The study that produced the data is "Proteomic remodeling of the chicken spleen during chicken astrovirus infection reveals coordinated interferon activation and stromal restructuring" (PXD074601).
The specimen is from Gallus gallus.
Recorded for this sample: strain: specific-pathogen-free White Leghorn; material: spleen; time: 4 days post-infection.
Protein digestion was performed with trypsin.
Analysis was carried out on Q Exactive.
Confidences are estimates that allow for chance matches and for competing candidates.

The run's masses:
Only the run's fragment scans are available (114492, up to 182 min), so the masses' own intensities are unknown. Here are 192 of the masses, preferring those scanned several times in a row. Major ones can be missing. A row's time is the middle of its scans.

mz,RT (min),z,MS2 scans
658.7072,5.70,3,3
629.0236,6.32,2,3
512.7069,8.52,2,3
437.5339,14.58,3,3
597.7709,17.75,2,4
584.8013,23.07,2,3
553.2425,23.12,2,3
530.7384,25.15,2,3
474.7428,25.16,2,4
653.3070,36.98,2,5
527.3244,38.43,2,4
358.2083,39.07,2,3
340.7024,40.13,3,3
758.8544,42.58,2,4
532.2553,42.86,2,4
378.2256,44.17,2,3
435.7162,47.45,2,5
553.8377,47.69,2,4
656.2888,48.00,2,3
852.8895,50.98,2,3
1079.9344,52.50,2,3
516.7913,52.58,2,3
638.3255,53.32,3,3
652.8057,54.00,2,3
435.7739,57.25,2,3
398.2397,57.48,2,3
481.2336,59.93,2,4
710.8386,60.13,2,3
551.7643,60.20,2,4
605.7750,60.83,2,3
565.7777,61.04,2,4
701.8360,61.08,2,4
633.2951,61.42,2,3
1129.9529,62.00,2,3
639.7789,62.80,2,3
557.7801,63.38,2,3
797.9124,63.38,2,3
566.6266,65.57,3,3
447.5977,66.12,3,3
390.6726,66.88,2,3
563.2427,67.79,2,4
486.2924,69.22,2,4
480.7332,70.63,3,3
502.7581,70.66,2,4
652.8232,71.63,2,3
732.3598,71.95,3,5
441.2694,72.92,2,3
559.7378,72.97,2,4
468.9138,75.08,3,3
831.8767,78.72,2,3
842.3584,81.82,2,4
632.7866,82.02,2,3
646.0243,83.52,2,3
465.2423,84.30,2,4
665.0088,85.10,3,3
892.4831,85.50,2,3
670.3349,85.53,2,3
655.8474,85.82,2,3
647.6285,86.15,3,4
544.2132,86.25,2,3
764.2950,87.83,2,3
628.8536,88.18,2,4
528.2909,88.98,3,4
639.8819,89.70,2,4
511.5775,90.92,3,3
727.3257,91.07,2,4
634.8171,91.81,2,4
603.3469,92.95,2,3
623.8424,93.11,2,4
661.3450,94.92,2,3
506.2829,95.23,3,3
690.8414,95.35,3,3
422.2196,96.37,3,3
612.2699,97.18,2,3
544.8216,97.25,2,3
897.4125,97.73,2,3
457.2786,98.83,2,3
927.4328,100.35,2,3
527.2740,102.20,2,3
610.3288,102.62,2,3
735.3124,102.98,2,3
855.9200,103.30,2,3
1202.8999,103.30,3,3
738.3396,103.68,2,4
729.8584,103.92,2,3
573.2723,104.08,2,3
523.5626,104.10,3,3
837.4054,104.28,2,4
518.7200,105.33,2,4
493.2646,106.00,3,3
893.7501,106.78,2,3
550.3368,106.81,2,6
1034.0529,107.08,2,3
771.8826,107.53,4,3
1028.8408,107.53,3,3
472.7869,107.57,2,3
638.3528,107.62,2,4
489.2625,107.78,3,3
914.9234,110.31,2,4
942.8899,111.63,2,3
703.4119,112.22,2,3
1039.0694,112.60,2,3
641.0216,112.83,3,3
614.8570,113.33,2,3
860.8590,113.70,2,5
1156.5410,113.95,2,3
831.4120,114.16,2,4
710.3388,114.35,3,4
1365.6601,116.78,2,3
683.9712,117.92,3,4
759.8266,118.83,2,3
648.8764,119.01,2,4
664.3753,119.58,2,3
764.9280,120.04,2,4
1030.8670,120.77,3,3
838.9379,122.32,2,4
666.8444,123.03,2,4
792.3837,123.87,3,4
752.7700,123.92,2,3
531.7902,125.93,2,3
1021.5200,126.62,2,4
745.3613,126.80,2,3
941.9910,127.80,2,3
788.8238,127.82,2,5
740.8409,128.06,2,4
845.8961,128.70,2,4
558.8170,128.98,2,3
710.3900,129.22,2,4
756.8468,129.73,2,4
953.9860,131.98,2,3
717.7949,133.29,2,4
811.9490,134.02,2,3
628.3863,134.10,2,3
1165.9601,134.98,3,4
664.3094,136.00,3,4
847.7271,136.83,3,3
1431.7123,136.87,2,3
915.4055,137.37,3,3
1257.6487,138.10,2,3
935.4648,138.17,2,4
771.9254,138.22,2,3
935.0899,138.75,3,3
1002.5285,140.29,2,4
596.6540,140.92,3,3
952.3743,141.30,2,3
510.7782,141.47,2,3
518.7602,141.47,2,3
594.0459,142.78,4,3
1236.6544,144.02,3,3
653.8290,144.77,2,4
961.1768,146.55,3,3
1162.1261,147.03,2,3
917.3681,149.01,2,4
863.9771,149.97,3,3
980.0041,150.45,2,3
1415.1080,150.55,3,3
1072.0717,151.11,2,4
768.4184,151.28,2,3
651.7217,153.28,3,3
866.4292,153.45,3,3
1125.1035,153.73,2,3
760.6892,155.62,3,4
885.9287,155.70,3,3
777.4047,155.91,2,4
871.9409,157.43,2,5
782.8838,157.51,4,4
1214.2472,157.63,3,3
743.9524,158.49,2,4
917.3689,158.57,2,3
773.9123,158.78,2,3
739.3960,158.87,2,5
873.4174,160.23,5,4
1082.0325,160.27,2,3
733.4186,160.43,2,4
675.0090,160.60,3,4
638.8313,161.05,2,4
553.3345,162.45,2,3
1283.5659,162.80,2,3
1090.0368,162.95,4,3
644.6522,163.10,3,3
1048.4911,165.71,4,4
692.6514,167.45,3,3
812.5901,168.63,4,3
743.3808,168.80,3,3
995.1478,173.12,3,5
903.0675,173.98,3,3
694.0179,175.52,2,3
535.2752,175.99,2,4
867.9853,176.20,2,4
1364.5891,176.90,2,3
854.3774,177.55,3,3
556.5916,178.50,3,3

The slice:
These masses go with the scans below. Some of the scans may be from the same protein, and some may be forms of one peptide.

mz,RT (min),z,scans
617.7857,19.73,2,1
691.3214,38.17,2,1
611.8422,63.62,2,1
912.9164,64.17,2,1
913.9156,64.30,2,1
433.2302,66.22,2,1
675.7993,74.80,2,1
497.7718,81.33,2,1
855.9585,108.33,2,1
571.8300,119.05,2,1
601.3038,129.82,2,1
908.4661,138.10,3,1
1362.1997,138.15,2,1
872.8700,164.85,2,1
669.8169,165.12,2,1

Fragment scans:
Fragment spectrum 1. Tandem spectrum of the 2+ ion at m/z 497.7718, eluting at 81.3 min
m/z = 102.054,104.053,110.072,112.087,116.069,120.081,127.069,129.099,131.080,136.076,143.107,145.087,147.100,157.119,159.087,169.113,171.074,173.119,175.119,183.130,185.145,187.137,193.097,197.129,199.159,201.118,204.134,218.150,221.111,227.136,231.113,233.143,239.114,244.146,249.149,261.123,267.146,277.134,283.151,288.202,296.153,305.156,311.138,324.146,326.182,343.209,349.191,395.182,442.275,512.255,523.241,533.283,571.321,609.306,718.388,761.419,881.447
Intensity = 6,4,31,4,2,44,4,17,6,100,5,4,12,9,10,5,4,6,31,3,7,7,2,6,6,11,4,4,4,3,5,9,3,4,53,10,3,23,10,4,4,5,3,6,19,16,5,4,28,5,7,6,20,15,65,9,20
Annotated peaks:
- y_1+, 175.119
- y_3+, 343.209
- y_4+, 442.275
- y_5+, 571.321
- y_6+, 718.388
- y_7+, 881.447
- y_3-NH3+, 326.182
- int. VP, 197.129
- int. YF, 311.138
- imm. E, 102.054
- imm. R-NH3, 112.087
- imm. F, 120.081
- imm. Y, 136.076
Ranked matches:
1. IYFEVPAR: high
Source protein: THUMP domain containing 3 (THUMPD3, A0A1L1RRY6)

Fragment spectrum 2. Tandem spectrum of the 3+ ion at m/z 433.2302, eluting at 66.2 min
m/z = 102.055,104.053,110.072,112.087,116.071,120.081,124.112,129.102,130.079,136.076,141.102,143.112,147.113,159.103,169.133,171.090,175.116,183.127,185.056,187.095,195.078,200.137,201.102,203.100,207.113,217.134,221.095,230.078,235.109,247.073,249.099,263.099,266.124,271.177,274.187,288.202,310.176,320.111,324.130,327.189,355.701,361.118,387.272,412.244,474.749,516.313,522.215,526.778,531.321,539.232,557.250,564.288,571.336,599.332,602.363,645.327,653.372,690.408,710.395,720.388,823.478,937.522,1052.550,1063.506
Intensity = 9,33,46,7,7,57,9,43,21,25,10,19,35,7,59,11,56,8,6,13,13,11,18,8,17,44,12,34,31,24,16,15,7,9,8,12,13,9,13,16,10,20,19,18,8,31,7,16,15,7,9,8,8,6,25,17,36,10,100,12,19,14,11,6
Annotated peaks: -
Ranked matches: not identified

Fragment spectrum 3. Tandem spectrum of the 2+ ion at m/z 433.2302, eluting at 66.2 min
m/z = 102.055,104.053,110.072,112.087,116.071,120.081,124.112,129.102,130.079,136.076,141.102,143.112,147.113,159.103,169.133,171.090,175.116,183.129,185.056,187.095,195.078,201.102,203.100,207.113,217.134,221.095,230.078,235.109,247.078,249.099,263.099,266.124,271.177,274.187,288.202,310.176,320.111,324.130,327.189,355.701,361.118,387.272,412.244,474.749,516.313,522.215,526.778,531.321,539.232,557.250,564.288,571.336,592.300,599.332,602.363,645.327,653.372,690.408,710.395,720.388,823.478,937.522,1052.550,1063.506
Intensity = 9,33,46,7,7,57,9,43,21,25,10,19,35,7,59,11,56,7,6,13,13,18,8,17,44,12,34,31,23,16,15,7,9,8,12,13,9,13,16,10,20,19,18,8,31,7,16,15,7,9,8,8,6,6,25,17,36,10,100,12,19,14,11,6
Annotated peaks: -
Ranked matches: unassigned

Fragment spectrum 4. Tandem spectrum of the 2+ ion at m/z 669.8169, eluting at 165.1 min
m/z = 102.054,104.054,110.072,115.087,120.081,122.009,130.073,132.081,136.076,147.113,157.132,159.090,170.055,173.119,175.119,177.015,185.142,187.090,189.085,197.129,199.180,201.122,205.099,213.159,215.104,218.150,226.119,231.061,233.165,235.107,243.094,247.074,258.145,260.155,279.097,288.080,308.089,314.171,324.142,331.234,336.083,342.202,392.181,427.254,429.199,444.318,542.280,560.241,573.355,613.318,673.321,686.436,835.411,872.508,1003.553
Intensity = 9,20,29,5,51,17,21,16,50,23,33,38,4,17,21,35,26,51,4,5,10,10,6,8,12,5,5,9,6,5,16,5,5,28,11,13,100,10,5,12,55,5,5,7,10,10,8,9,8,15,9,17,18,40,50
Annotated peaks:
- y_1+, 147.113
- y_3+, 331.234
- y_4+, 444.318
- y_5+, 573.355
- y_8+, 872.508
- y_9+, 1003.553
- b_2+, 336.083
- a_1+, 122.009
- a_2+, 308.089
- int. ALE, 314.171
- int. ALEL, 427.254
- int. DALE, 429.199
- imm. E, 102.054
- imm. M, 104.054
- imm. W, 159.090
Ranked matches:
1. C(+45.99)WMDALELALK: high
Source protein: Oxysterol-binding protein (OSBPL8, A0A8V0YMJ1)

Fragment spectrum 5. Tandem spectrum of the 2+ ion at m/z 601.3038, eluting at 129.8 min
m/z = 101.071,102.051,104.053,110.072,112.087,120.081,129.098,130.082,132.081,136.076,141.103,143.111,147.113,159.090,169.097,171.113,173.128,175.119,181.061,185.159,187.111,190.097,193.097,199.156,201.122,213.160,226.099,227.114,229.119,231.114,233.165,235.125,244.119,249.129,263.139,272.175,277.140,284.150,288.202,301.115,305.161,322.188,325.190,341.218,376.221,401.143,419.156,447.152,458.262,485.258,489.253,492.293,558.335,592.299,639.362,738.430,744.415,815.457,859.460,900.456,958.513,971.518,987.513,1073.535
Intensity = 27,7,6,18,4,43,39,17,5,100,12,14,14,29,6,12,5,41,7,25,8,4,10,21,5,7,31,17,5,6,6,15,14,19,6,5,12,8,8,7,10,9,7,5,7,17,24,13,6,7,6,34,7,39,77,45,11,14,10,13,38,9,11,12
Annotated peaks:
- y_1+, 175.119
- y_2+, 322.188
- y_4+, 492.293
- y_5+, 639.362
- y_6+, 738.430
- y_8+, 958.513
- y_9+, 1073.535
- b_3+, 301.115
- y_2-NH3+, 305.161
- b_4-NH3+, 447.152
- a_1+, 101.071
- precursor-H2O++, 592.299
- int. GL, 171.113
- int. YV, 263.139
- imm. R-NH3, 112.087
- imm. F, 120.081
- imm. Y, 136.076
Ranked matches:
1. QDGYVFGLFR: high
Source protein: Histidine-rich glycoprotein (HRG, A0A8V0YWP7)

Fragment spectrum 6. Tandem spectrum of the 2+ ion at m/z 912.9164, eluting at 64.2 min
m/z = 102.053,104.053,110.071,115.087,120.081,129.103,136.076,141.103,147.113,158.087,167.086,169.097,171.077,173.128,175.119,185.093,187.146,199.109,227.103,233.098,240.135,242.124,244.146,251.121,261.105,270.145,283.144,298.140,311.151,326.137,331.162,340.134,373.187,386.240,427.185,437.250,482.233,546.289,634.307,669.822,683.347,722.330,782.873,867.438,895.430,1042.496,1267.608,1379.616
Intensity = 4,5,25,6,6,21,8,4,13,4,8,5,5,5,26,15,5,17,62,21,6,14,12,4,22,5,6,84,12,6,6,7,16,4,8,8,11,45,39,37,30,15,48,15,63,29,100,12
Annotated peaks:
- y_1+, 147.113
- y_5+, 546.289
- y_6+, 683.347
- y_8+, 895.430
- y_9+, 1042.496
- y_11+, 1267.608
- y_11++, 634.307
- y_12++, 669.822
- y_14++, 782.873
- y_1-H2O+, 129.103
- b_3-H2O+, 340.134
- a_1+, 102.053
- a_2+, 233.098
- int. AP-CO, 141.103
- int. AP, 169.097
- int. PS, 185.093
- int. PE-CO, 199.109
- int. PE, 227.103
- int. PEA, 298.140
- int. PQF, 373.187
- int. PQFPDH, 722.330
- imm. M, 104.053
- imm. H, 110.071
- imm. F, 120.081
Ranked matches:
1. EMPEAPQFPDHPSQSK: high
Source protein: Histidine-rich glycoprotein (HRG, A0A8V0YWP7)

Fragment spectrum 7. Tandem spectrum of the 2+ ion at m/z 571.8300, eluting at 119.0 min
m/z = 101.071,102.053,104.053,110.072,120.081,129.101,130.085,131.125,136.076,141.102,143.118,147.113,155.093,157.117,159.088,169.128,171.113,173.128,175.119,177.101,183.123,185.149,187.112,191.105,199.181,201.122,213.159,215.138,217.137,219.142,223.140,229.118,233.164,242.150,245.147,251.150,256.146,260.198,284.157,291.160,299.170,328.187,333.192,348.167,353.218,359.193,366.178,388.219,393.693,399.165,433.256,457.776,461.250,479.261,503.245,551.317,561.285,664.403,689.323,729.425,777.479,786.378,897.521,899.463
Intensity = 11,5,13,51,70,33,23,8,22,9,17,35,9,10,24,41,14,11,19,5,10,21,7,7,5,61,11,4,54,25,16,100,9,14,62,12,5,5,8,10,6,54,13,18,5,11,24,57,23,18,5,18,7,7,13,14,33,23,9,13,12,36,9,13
Annotated peaks:
- y_1+, 147.113
- y_2+, 260.198
- y_5+, 551.317
- y_6+, 664.403
- y_8++, 457.776
- b_2+, 229.118
- b_3+, 366.178
- b_4+, 479.261
- y_1-H2O+, 129.101
- y_1-NH3+, 130.085
- y_8-NH3+, 897.521
- b_3-H2O+, 348.167
- b_4-H2O+, 461.250
- a_1+, 102.053
- a_2+, 201.122
- imm. H, 110.072
- imm. F, 120.081
Ranked matches:
1. EVHILGFSIK: high
Source protein: Histidine-rich glycoprotein (HRG, A0A8V0YWP7)
Likely interfering peptide: IMLPWDPSGK/2 at m/z 572.30, with y_4+ 388.219, y_5+ 503.245, y_6+ 689.323, y_7+ 786.378, y_8+ 899.463

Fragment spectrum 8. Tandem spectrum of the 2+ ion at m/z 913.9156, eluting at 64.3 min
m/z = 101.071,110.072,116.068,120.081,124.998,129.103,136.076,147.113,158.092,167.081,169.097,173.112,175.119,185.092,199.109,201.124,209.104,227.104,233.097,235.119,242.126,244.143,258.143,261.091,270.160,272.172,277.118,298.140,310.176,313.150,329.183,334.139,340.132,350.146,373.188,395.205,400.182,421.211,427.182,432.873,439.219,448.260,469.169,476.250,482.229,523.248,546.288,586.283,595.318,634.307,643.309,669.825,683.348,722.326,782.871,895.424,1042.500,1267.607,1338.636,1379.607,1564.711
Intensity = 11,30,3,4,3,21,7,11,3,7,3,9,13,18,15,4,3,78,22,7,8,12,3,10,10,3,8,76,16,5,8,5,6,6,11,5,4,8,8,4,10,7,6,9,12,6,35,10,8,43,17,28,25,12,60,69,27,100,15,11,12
Annotated peaks:
- y_1+, 147.113
- y_5+, 546.288
- y_6+, 683.348
- y_8+, 895.424
- y_9+, 1042.500
- y_11+, 1267.607
- y_11++, 634.307
- y_12+, 1338.636
- y_12++, 669.825
- y_14++, 782.871
- b_2+, 261.091
- y_1-H2O+, 129.103
- b_3-H2O+, 340.132
- b_4-H2O+, 469.169
- a_2+, 233.097
- int. PS-H2O, 167.081
- int. AP, 169.097
- int. PS, 185.092
- int. PE-CO, 199.109
- int. PE, 227.104
- int. HP, 235.119
- int. PEA, 298.140
- int. PSQ, 313.150
- int. PDH, 350.146
- int. PQF, 373.188
- int. PSQS, 400.182
- int. PEAPQ, 523.248
- int. PQFPDH, 722.326
- imm. Q, 101.071
- imm. H, 110.072
- imm. F, 120.081
Ranked matches:
1. EMPEAPQFPDHPSQSK as its M+2 isotope: high
Source protein: Histidine-rich glycoprotein (HRG, A0A8V0YWP7)

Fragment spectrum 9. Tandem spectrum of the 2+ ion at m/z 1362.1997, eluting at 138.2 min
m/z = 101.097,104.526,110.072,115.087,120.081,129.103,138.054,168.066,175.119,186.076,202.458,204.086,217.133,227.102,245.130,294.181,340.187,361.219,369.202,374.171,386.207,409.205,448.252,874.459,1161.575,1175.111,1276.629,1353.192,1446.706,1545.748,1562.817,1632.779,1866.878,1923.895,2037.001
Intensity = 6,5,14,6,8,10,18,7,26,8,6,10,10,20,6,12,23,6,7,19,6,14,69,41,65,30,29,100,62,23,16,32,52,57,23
Annotated peaks:
- y_1+, 175.119
- y_3+, 361.219
- y_4+, 448.252
- y_8+, 874.459
- y_11+, 1161.575
- y_14+, 1446.706
- y_20+, 2037.001
- b_2+, 245.130
- b_3+, 374.171
- b_15+, 1562.817
- a_2+, 217.133
- precursor-H2O++, 1353.192
- int. PE, 227.102
- int. PEL, 340.187
- imm. H, 110.072
- imm. F, 120.081
Ranked matches:
1. FPELSLLGPHSVGIDEGTPLTDSSVR: fairly high
Source protein: a variant or close relative of Histidine-rich glycoprotein (HRG, A0A8V0YWP7)

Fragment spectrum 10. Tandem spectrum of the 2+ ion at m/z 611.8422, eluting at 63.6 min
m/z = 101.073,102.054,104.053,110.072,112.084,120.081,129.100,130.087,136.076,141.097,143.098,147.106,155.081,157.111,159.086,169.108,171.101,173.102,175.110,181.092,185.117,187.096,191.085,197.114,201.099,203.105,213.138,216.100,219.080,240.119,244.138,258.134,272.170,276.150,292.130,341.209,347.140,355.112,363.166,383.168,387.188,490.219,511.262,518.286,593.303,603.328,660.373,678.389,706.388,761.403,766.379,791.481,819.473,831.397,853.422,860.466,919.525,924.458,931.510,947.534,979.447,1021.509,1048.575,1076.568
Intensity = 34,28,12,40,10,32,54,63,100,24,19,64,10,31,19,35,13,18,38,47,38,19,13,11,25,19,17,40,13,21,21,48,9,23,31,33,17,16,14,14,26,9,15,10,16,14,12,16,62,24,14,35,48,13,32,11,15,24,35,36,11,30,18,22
Annotated peaks:
- y_2+, 276.150
- b_3+, 383.168
- b_5+, 593.303
- b_6+, 706.388
- b_7+, 819.473
- b_8+, 947.534
- b_9+, 1076.568
- y_1-NH3+, 130.087
- y_3-NH3+, 387.188
- a_6+, 678.389
- a_7+, 791.481
- a_9+, 1048.575
- precursor-NH3++, 603.328
- imm. E, 102.054
Ranked matches:
1. (-17.03)-QDRPLLIQEK: medium
Source protein: Histidine-rich glycoprotein (HRG, A0A8V0YWP7), if the peptide is right

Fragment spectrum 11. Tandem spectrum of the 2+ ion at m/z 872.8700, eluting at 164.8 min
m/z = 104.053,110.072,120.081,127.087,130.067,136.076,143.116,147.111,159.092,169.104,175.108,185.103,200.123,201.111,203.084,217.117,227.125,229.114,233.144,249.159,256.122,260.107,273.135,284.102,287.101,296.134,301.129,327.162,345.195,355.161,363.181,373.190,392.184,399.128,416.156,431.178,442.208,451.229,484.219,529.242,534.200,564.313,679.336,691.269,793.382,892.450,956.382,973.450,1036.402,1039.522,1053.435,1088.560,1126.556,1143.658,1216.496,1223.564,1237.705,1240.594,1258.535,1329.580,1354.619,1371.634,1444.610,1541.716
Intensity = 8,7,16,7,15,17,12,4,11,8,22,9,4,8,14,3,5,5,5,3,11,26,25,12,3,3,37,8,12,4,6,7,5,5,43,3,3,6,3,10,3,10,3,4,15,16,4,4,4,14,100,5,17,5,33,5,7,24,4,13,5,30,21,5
Annotated peaks:
- y_3+, 363.181
- y_8+, 956.382
- y_9+, 1053.435
- y_10+, 1216.496
- y_11+, 1329.580
- y_12+, 1444.610
- b_2+, 301.129
- b_3+, 416.156
- b_4+, 529.242
- y_9-NH3+, 1036.402
- b_2-NH3+, 284.102
- b_3-NH3+, 399.128
- a_2+, 273.135
- int. DLY, 392.184
- int. PAC(+45.99)L, 431.178
- imm. M, 104.053
- imm. Y, 136.076
- imm. W, 159.092
Ranked matches:
1. NWDLYPAC(+45.99)LMEMGR: fairly high
Source protein: THUMP domain containing 3 (THUMPD3, A0A1L1RRY6)

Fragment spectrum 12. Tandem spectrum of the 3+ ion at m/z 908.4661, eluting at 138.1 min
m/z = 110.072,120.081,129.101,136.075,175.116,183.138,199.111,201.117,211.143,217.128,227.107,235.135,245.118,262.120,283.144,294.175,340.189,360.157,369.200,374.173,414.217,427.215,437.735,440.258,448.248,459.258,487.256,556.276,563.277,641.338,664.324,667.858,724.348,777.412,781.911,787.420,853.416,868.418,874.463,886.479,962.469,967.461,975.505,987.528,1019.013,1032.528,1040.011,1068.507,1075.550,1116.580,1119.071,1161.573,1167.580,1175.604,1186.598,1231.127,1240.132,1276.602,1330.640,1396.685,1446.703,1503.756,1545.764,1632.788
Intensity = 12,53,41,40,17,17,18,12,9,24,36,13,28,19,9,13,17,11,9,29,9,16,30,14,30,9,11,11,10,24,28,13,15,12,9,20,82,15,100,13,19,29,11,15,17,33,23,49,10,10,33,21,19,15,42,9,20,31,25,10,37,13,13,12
Same neutral mass as scan 9, at another charge and at about the same time. Recurring here: scan 9's b_3+, y_1+, y_4+, y_8+, y_11+ and y_14+.
Annotated peaks:
- y_1+, 175.116
- y_4+, 448.248
- y_5+, 563.277
- y_6+, 664.324
- y_7+, 777.412
- y_8+, 874.463
- y_8++, 437.735
- y_9+, 975.505
- y_10+, 1032.528
- y_11+, 1161.573
- y_12+, 1276.602
- y_14+, 1446.703
- y_15+, 1545.764
- y_16+, 1632.788
- y_19++, 962.469
- y_20++, 1019.013
- y_21++, 1075.550
- y_22++, 1119.071
- y_23++, 1175.604
- y_24++, 1240.132
- b_3+, 374.173
- b_4+, 487.256
- b_13++, 667.858
- b_15++, 781.911
- y_24-H2O++, 1231.127
- b_5-H2O+, 556.276
- a_4+, 459.258
- int. PL, 211.143
- int. PEL, 340.189
- int. PELS, 427.215
- imm. H, 110.072
- imm. F, 120.081
Ranked matches:
1. FPELSLLGPHSVGIDEGTPLTDSSVR: high
Source protein: a variant or close relative of Histidine-rich glycoprotein (HRG, A0A8V0YWP7)
Likely interfering peptide: YFKPGMPFDLTVYVTNPDNSPAPR/3 at m/z 909.45, with y_4+ 440.258, y_6+ 641.338, b_6+ 724.348, y_8+ 853.416, y_9+ 967.461, y_10+ 1068.507, y_12+ 1330.640, b_12+ 1396.685

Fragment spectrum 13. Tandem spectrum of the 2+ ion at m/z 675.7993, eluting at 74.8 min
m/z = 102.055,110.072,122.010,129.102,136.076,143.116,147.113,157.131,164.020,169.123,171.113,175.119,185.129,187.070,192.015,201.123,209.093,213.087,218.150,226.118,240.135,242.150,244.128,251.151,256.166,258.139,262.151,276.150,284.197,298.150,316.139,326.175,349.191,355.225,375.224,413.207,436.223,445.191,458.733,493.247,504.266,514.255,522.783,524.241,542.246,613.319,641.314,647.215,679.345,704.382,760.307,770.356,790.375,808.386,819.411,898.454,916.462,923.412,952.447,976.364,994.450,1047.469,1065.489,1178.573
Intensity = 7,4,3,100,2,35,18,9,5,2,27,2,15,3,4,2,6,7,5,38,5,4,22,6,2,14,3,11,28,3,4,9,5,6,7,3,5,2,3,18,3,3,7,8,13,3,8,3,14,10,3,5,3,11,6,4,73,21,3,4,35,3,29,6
Annotated peaks:
- y_1+, 147.113
- y_3+, 375.224
- y_4+, 504.266
- y_6+, 704.382
- y_7+, 819.411
- y_8+, 916.462
- y_8++, 458.733
- y_9++, 522.783
- b_1+, 192.015
- b_5+, 647.215
- b_6+, 760.307
- y_1-H2O+, 129.102
- y_8-H2O+, 898.454
- a_1+, 164.020
- int. DLSE, 445.191
- int. PDLSE, 542.246
- int. PDLSEV, 641.314
- imm. E, 102.055
Ranked matches:
1. (+42.01)-C(+45.99)DKPDLSEVEK: high
Source protein: Thymosin beta 15B (TMSB15B, A0A8V0YXN6)

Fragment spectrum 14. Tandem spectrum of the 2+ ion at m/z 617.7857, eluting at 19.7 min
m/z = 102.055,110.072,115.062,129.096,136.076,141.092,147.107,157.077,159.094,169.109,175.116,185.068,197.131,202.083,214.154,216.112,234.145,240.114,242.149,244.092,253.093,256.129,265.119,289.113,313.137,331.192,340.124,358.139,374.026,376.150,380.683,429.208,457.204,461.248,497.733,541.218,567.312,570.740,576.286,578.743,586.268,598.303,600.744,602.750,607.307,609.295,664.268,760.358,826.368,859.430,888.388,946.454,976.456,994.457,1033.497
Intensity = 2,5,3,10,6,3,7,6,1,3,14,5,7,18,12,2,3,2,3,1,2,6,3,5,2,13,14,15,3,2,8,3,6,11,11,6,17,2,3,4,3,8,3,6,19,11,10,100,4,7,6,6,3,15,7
Annotated peaks:
- y_1+, 175.116
- y_4+, 461.248
- y_7+, 760.358
- y_7++, 380.683
- y_8+, 859.430
- y_9+, 946.454
- y_10+, 1033.497
- b_2+, 202.083
- b_3+, 289.113
- b_4+, 376.150
- b_4-H2O+, 358.139
- b_5-H2O+, 457.204
- int. VP, 197.131
Ranked matches:
1. SNSSVPSDSQAR: high
Source protein: a variant or close relative of Single-stranded DNA-binding protein 3 (SSBP3, Q98948)

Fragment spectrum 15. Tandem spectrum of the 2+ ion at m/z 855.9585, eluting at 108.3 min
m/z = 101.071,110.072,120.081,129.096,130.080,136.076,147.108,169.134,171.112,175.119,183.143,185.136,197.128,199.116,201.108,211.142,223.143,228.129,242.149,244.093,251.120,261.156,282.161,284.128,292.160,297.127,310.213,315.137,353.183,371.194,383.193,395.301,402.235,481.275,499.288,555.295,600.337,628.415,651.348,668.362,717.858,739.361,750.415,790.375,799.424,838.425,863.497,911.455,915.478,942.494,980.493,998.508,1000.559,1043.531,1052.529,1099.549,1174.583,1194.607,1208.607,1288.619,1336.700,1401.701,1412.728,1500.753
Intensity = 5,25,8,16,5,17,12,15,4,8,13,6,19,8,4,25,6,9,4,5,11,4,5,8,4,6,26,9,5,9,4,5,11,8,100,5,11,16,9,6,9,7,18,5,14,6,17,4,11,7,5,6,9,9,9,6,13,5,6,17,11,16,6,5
Annotated peaks:
- y_4+, 402.235
- y_5+, 499.288
- y_6+, 600.337
- y_9+, 915.478
- y_10+, 1043.531
- y_11+, 1174.583
- y_12+, 1288.619
- y_13+, 1401.701
- y_14+, 1500.753
- y_15++, 799.424
- b_2+, 211.142
- b_3+, 310.213
- b_8+, 911.455
- b_9+, 998.508
- y_5-H2O+, 481.275
- b_6-NH3+, 651.348
- b_9-H2O+, 980.493
- b_11-H2O+, 1194.607
- int. PV-CO, 169.134
- int. PV, 197.128
- int. QD, 244.093
- int. PPSA, 353.183
- int. TPPS, 383.193
- int. PVLNM, 555.295
- imm. Q, 101.071
Ranked matches:
1. IPVLNMQDSLTPPSAK: high
Source protein: Histidine-rich glycoprotein (HRG, A0A8V0YWP7)

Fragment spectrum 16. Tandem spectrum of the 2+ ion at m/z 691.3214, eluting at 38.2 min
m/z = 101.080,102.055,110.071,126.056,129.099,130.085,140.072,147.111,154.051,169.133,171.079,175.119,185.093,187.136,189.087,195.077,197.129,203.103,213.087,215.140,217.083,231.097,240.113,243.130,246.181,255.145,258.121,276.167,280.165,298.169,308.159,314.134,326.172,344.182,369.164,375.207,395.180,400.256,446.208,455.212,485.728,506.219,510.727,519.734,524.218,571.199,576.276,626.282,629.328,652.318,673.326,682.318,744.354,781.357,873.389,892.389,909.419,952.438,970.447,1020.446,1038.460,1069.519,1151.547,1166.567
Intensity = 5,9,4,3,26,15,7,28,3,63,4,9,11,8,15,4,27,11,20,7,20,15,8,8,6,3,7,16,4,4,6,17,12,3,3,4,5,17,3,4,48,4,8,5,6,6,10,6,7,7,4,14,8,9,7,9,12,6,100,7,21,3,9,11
Annotated peaks:
- y_1+, 147.111
- y_2+, 246.181
- y_3+, 395.180
- y_4+, 524.218
- y_5+, 652.318
- y_6+, 781.357
- y_7+, 909.419
- y_7++, 455.212
- y_8+, 1038.460
- y_8++, 519.734
- y_9+, 1151.547
- y_9++, 576.276
- b_2+, 231.097
- b_3+, 344.182
- y_1-NH3+, 130.085
- y_7-NH3+, 892.389
- y_7-H2O++, 446.208
- y_8-H2O+, 1020.446
- y_8-H2O++, 510.727
- b_2-H2O+, 213.087
- b_3-H2O+, 326.172
- b_8-NH3+, 970.447
- b_8-NH3++, 485.728
- a_1+, 102.055
- a_2+, 203.103
- precursor-H2O++, 682.318
- int. TI-H2O, 197.129
- int. TI, 215.140
Ranked matches:
1. ETIEQEKEC(+45.99)VK: high
Source protein: Thymosin beta 15B (TMSB15B, A0A8V0YXN6)

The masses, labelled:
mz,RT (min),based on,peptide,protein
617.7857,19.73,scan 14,SNSSVPSDSQAR,a variant or close relative of SSBP3
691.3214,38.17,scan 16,ETIEQEKEC(+45.99)VK,TMSB15B
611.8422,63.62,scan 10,(-17.03)-QDRPLLIQEK (uncertain),"HRG, if the peptide is right"
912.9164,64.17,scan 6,EMPEAPQFPDHPSQSK,HRG
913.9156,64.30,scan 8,EMPEAPQFPDHPSQSK as its M+2 isotope,HRG
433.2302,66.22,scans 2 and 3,not assigned,-
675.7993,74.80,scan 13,(+42.01)-C(+45.99)DKPDLSEVEK,TMSB15B
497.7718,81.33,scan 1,IYFEVPAR,THUMPD3
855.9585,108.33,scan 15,IPVLNMQDSLTPPSAK,HRG
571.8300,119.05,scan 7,EVHILGFSIK,HRG
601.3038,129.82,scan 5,QDGYVFGLFR,HRG
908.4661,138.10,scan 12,FPELSLLGPHSVGIDEGTPLTDSSVR,a variant or close relative of HRG
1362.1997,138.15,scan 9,FPELSLLGPHSVGIDEGTPLTDSSVR,a variant or close relative of HRG
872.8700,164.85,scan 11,NWDLYPAC(+45.99)LMEMGR,THUMPD3
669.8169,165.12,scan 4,C(+45.99)WMDALELALK,OSBPL8

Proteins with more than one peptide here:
- Scans 1 and 11: 2 peptides of THUMP domain containing 3 (THUMPD3, A0A1L1RRY6). These scans cover residues 57-64 and 419-432 of its 496 residues.
- Scans 5, 6, 7, 8, 9, 12 and 15: 5 peptides of Histidine-rich glycoprotein (HRG, A0A8V0YWP7) or of its close relatives. Scan 10 may belong here too.
- Scans 13 and 16: 2 peptides of Thymosin beta 15B (TMSB15B, A0A8V0YXN6). These scans cover residues 150-160 and 181-191 of its 193 residues.